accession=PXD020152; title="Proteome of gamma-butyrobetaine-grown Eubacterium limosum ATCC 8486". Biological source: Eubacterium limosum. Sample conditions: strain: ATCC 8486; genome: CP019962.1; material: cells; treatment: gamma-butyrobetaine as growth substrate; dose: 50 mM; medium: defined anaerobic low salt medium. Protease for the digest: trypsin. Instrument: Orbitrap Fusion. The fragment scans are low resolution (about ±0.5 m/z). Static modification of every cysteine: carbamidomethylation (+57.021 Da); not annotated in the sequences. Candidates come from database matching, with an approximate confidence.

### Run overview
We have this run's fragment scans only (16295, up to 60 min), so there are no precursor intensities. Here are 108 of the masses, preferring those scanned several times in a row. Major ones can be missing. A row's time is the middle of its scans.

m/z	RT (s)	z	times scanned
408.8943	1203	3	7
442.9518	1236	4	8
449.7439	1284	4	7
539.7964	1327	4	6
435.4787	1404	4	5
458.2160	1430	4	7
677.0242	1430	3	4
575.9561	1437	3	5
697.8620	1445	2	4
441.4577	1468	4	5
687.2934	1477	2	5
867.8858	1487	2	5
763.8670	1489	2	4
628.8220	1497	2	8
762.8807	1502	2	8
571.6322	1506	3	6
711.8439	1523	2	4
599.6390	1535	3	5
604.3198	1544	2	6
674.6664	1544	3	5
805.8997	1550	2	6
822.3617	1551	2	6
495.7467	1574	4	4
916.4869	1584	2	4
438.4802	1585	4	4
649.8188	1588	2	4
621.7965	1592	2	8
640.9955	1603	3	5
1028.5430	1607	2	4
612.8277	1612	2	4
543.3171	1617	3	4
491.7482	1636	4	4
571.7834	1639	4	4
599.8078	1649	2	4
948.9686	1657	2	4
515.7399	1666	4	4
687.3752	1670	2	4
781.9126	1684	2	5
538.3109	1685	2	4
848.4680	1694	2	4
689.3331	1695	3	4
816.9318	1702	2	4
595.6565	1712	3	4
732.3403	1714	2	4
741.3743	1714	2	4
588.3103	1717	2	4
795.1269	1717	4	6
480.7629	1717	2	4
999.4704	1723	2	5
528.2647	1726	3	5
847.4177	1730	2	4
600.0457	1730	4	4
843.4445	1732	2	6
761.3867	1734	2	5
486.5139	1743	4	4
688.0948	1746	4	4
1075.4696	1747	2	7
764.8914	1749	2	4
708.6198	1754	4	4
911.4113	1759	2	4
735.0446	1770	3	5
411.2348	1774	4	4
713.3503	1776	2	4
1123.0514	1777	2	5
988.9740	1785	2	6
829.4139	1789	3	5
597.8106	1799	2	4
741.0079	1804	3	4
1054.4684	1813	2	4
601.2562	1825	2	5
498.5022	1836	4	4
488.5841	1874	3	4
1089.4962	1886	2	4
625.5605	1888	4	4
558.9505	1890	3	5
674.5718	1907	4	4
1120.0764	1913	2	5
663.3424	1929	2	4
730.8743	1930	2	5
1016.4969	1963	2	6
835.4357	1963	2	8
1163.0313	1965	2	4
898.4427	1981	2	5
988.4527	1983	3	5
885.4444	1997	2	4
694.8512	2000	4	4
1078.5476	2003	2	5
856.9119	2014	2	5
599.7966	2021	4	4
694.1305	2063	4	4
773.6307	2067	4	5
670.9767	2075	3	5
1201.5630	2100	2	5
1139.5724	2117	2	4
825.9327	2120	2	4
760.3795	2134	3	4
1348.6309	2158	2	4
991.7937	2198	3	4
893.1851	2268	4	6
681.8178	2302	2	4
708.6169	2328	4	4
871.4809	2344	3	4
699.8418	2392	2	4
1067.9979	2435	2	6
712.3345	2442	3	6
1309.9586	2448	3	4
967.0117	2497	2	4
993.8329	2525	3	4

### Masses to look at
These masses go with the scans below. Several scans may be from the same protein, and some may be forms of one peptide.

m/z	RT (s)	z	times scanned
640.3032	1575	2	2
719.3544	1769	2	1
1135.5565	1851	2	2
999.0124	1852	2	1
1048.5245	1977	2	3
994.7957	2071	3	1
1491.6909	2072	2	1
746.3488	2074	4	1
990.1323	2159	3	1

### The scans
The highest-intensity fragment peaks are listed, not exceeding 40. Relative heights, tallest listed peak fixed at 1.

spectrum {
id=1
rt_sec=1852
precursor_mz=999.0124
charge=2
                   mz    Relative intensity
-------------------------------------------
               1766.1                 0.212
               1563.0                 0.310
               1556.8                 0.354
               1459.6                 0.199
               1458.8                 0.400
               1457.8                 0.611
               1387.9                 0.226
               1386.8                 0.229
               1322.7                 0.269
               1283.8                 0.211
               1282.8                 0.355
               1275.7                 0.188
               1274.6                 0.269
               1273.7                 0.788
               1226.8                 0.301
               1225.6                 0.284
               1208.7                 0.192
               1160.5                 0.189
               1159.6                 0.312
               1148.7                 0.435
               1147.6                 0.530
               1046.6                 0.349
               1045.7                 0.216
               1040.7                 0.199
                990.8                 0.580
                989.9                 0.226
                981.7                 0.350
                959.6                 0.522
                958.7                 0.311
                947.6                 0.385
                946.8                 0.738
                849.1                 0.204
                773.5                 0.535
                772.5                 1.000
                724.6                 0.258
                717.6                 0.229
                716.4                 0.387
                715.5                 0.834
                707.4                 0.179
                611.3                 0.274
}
Assignments: 715.5 y7; 772.5 y8 +G; 958.7 y9 +W; 1045.7 y10 +S; 1159.6 y11 +N; 1273.7 y12 +N; 1386.8 y13 +I; 1457.8 y14 +A; 1556.8 y15 +V; 611.3 b7; 724.6 b8 +I; 1225.6 b12; 1282.8 b13 +G; 1766.1 b18; 707.4 b8-NH3; 1208.7 b12-NH3; 989.9 prec-H2O++; 716.4 y7 M+1; 773.5 y8 M+1; 1160.5 y11 M+1; 1274.6 y12 M+1; 1283.8 b13 M+1; 1387.9 y13 M+1; 1458.8 y14 M+1
Peptide: AGVNVVAINNSWGPGTVEGR
Estimated confidence: 55%
Could also be: AGVNVVAINNSWGPSAVEGR [45%]
Another sequence also explains some of the peaks.
Protein: Peptidase S8/S53 domain-containing protein (B2M23_13750, A0AAC9QW08), if the peptide is right

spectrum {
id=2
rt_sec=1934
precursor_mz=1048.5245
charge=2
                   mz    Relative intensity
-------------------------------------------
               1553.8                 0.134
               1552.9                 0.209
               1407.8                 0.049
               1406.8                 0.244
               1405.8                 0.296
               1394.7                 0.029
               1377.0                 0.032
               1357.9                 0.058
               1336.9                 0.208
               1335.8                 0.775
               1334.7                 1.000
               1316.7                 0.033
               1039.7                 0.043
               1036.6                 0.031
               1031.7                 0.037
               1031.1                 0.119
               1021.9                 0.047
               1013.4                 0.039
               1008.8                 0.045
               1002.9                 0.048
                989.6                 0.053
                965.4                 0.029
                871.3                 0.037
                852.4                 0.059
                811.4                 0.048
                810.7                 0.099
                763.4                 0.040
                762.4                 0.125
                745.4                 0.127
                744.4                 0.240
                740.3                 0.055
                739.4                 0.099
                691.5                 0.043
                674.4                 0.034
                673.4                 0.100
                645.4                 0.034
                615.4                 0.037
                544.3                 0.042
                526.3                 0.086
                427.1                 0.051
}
Assignments: 739.4 y7; 852.4 y8 +L; 965.4 y9 +I; 1334.7 y13; 1405.8 y14 +A; 1552.9 y15 +F; 544.3 b5; 691.5 b6 +F; 762.4 b7 +A; 1357.9 b13; 1316.7 y13-H2O; 427.1 b4-H2O; 526.3 b5-H2O; 673.4 b6-H2O; 744.4 b7-H2O; 1039.7 prec-H2O++; 674.4 b6-H2O M+1; 740.3 y7 M+1; 745.4 b7-H2O M+1; 763.4 b7 M+1; 1335.8 y13 M+1; 1406.8 y14 M+1; 1553.8 y15 M+1
Peptide: ETVDVFAPGSQILSTTSTDK
Estimated confidence: 90%
Protein: Peptidase S8/S53 domain-containing protein (B2M23_13750, A0AAC9QW08)

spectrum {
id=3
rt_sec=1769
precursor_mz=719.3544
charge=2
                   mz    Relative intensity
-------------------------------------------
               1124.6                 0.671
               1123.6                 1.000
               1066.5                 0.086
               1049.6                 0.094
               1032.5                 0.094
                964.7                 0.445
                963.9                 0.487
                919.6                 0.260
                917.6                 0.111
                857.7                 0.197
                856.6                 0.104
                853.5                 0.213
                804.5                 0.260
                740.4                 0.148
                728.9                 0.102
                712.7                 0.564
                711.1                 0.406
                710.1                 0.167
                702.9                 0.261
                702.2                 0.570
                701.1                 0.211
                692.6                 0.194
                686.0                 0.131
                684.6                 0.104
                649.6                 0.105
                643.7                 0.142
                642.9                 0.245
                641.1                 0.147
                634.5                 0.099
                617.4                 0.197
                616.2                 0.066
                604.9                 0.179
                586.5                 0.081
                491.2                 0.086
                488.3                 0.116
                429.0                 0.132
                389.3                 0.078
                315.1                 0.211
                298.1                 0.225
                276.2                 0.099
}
Assignments: 276.2 y2 +EK; 389.3 y3 +L; 488.3 y4 +V; 804.5 y7 +STQ; 919.6 y8 +D; 1066.5 y9 +F; 1123.6 y10 +G; 315.1 b2 +WQ; 634.5 b5 +GFD; 1049.6 b9; 298.1 b2-NH3; 1032.5 b9-NH3; 491.2 a4; 617.4 b5-NH3 or y11-H2O++; 1124.6 y10 M+1
Peptide: WQGFDSTQVLEK
Estimated confidence: 99%
Protein: Peptidase S8/S53 domain-containing protein (B2M23_13750, A0AAC9QW08)

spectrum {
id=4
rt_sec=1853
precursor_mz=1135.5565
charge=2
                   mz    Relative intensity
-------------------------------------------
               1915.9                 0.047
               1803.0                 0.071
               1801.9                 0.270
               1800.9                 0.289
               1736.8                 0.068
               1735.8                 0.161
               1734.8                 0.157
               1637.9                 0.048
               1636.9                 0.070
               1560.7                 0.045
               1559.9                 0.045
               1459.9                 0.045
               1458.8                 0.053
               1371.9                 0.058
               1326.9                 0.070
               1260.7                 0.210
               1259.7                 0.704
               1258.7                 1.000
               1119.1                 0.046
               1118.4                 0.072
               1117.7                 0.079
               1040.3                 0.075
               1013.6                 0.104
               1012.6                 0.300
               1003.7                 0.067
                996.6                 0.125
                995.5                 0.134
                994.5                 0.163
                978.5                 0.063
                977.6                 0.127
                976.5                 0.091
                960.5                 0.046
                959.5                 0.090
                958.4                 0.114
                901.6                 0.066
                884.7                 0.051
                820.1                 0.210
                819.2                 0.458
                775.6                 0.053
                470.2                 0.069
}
Assignments: 775.6 y7; 1003.7 y9 +DI; 1258.7 y12 +PSA; 1371.9 y13 +I; 1458.8 y14 +S; 1559.9 y15 +T; 1800.9 y18 +PGS; 958.4 y19++ +N; 470.2 b4; 1012.6 b10; 994.5 b10-H2O; 1734.8 b18-NH3; 1013.6 b10 M+1; 1259.7 y12 M+1; 1459.9 y14 M+1; 1560.7 y15 M+1; 1735.8 b18-NH3 M+1; 1801.9 y18 M+1
Peptide: NQLNPGSTSIPSADINAADAWK
Estimated confidence: 90%
Protein: Peptidase S8/S53 domain-containing protein (B2M23_13750, A0AAC9QW08)

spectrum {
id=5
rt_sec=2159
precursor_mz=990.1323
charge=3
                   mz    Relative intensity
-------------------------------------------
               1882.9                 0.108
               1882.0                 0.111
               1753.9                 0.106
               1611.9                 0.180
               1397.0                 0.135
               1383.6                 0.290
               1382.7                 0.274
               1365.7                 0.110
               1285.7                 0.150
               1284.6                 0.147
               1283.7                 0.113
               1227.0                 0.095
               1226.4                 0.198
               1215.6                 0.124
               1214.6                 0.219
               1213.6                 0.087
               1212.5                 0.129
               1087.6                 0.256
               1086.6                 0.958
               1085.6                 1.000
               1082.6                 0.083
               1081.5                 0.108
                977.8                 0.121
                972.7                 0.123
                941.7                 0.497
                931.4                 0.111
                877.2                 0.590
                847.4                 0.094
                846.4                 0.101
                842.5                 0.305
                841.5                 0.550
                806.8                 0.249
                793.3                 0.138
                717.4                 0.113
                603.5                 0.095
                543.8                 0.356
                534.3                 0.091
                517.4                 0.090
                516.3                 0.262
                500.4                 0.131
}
Assignments: 516.3 y4; 603.5 y5 +S; 717.4 y6 +N; 846.4 y7 +E; 1085.6 y10 +PAA; 1214.6 y11 +E; 1285.7 y12 +A; 793.3 y15++ +EVA; 1081.5 b10; 1212.5 b11 +M; 1283.7 b12 +A; 1382.7 b13 +V; 841.5 b16++ +EVA; 877.2 b17++ +A; 1882.0 b18 +E; 941.7 b18++; 1226.4 b24++; 1397.0 b27++ +PML; 1365.7 b13-NH3; 517.4 y4 M+1; 1082.6 b10 M+1; 1213.6 b11 M+1; 1215.6 y11 M+1; 1383.6 b13 M+1; 1882.9 b18 M+1
Peptide: SASAYETEELMAVEVAAEPAAENSPMLR at M+2
Estimated confidence: 90%
Protein: Peptidase S8/S53 domain-containing protein (B2M23_13750, A0AAC9QW08)

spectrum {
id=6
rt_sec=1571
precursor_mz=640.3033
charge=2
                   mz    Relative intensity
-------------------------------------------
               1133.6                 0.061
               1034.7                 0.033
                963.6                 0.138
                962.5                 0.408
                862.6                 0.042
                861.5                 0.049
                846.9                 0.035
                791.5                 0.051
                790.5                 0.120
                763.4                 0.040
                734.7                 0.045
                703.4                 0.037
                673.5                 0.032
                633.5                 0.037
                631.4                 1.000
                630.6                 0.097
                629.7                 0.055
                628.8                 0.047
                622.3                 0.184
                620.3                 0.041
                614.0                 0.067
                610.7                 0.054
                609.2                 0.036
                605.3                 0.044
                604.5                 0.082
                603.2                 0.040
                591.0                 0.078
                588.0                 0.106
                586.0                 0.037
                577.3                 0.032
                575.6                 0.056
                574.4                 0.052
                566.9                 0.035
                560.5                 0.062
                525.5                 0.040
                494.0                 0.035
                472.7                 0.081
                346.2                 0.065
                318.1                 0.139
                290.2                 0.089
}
Assignments: 346.2 y3 +QAK; 574.4 y5 +DL; 703.4 y6 +E; 790.5 y7 +S; 861.5 y8 +A; 962.5 y9 +T; 318.1 b2 +MW; 577.3 b5 +TAS; 1133.6 b10; 290.2 a2; 631.4 prec-H2O++; 791.5 y7 M+1; 963.6 y9 M+1
Peptide: MWTASEDLQAK
Estimated confidence: 99%
Protein: Peptidase S8/S53 domain-containing protein (B2M23_13750, A0AAC9QW08)

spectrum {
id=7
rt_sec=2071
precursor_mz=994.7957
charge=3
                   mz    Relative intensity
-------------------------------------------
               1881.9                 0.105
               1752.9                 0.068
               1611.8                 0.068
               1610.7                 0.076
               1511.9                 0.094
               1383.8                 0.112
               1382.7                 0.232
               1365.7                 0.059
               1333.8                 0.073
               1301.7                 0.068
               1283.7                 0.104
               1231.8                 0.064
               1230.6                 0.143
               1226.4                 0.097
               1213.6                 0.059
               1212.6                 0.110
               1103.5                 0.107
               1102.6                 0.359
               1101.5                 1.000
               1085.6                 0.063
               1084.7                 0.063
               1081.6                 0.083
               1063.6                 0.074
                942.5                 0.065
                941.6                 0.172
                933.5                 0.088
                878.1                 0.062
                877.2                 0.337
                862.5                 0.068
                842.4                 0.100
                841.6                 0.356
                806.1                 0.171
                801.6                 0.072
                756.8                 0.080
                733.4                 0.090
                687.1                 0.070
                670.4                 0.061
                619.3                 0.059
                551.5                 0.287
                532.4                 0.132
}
Assignments: 532.4 y4; 619.3 y5 +S; 733.4 y6 +N; 862.5 y7 +E; 933.5 y8 +A; 1101.5 y10 +PA; 551.5 y10++; 1230.6 y11 +E; 1301.7 y12 +A; 687.1 y13++ +A; 1333.8 y24++; 1081.6 b10; 1212.6 b11 +M; 1283.7 b12 +A; 1382.7 b13 +V; 1511.9 b14 +E; 756.8 b14++; 1610.7 b15 +V; 806.1 b15++; 841.6 b16++ +A; 1752.9 b17 +A; 877.2 b17++; 1881.9 b18 +E; 941.6 b18++; 1226.4 b24++; 1084.7 y10-NH3; 1365.7 b13-NH3; 1102.6 y10 M+1; 1231.8 y11 M+1; 1383.8 b13 M+1; 1611.8 b15 M+1
Peptide: SASAYETEELMAVEVAAEPAAENSPM[Oxidation]LR
Estimated confidence: 99%
Protein: Peptidase S8/S53 domain-containing protein (B2M23_13750, A0AAC9QW08)

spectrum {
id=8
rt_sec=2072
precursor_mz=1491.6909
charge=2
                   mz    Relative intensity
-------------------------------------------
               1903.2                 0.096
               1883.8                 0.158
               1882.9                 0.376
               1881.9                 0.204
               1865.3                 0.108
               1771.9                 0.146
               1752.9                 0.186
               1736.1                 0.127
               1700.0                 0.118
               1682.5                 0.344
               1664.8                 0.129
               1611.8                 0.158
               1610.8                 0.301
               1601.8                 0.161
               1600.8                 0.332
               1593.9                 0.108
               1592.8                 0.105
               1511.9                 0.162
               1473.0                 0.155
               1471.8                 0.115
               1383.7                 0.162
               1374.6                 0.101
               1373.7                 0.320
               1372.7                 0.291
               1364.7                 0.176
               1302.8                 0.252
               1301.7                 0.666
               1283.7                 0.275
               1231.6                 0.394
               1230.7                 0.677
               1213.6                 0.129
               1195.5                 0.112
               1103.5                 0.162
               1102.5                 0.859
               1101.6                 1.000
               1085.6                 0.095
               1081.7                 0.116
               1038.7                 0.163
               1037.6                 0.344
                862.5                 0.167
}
The same neutral mass as scan 7, at another charge and at about the same time. Shared peaks include scan 7's b12, b15, b17, b18, y7, y10, y11 and y12.
Assignments: 862.5 y7; 1101.6 y10 +PAA; 1230.7 y11 +E; 1301.7 y12 +A; 1372.7 y13 +A; 1471.8 y14 +V; 1600.8 y15 +E; 1700.0 y16 +V; 1081.7 b10; 1283.7 b12 +MA; 1610.8 b15 +VEV; 1752.9 b17 +AA; 1881.9 b18 +E; 1213.6 y11-NH3; 1195.5 b11-NH3; 1364.7 b13-H2O; 1592.8 b15-H2O; 1102.5 y10 M+1; 1231.6 y11 M+1; 1302.8 y12 M+1; 1593.9 b15-H2O M+1; 1601.8 y15 M+1; 1611.8 b15 M+1
Peptide: SASAYETEELMAVEVAAEPAAENSPM[Oxidation]LR
Estimated confidence: 90%
Protein: Peptidase S8/S53 domain-containing protein (B2M23_13750, A0AAC9QW08)

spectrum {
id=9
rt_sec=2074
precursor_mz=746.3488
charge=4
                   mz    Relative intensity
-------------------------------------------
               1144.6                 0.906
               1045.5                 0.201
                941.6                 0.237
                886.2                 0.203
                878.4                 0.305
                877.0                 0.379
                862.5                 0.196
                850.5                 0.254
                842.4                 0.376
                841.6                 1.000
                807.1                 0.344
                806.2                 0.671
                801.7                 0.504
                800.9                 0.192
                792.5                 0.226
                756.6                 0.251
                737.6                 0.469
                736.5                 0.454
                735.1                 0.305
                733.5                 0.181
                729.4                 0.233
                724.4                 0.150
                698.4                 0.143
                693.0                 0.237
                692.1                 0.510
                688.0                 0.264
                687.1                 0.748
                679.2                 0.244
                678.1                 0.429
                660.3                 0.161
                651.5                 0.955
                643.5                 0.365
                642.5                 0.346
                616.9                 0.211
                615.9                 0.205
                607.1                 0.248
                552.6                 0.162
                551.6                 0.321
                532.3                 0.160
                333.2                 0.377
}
The same neutral mass as scan 7, in a different charge state and at about the same time. Shared peaks include that scan's b15++, b16++, b17++, b18++, y4, y6, y7 and y13++.
Assignments: 532.3 y4; 733.5 y6 +NS; 862.5 y7 +E; 615.9 y11++; 651.5 y12++ +A; 687.1 y13++ +A; 736.5 y14++ +V; 800.9 y15++ +E; 850.5 y16++ +V; 886.2 y17++ +A; 756.6 b14++; 806.2 b15++ +V; 841.6 b16++ +A; 877.0 b17++ +A; 941.6 b18++ +E
Peptide: SASAYETEELMAVEVAAEPAAENSPM[Oxidation]LR
Estimated confidence: 90%
Protein: Peptidase S8/S53 domain-containing protein (B2M23_13750, A0AAC9QW08)

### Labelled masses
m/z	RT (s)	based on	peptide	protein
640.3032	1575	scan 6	MWTASEDLQAK	Peptidase S8/S53 domain-containing protein (A0AAC9QW08)
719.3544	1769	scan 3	WQGFDSTQVLEK	Peptidase S8/S53 domain-containing protein (A0AAC9QW08)
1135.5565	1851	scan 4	NQLNPGSTSIPSADINAADAWK	Peptidase S8/S53 domain-containing protein (A0AAC9QW08)
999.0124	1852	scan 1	AGVNVVAINNSWGPGTVEGR (uncertain)	Peptidase S8/S53 domain-containing protein (A0AAC9QW08), if the peptide is right
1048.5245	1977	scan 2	ETVDVFAPGSQILSTTSTDK	Peptidase S8/S53 domain-containing protein (A0AAC9QW08)
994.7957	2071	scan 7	SASAYETEELMAVEVAAEPAAENSPM[Oxidation]LR	Peptidase S8/S53 domain-containing protein (A0AAC9QW08)
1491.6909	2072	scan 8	SASAYETEELMAVEVAAEPAAENSPM[Oxidation]LR	Peptidase S8/S53 domain-containing protein (A0AAC9QW08)
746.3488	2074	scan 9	SASAYETEELMAVEVAAEPAAENSPM[Oxidation]LR	Peptidase S8/S53 domain-containing protein (A0AAC9QW08)
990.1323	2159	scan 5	SASAYETEELMAVEVAAEPAAENSPMLR at M+2	Peptidase S8/S53 domain-containing protein (A0AAC9QW08)

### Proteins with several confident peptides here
- Scans 2, 3, 4, 5, 6, 7, 8 and 9: 5 peptides of Peptidase S8/S53 domain-containing protein (B2M23_13750, A0AAC9QW08). These scans cover residues 65-92, 154-175, 204-214, 380-399 and 523-534 of its 1176 residues. Scan 1 may belong here too.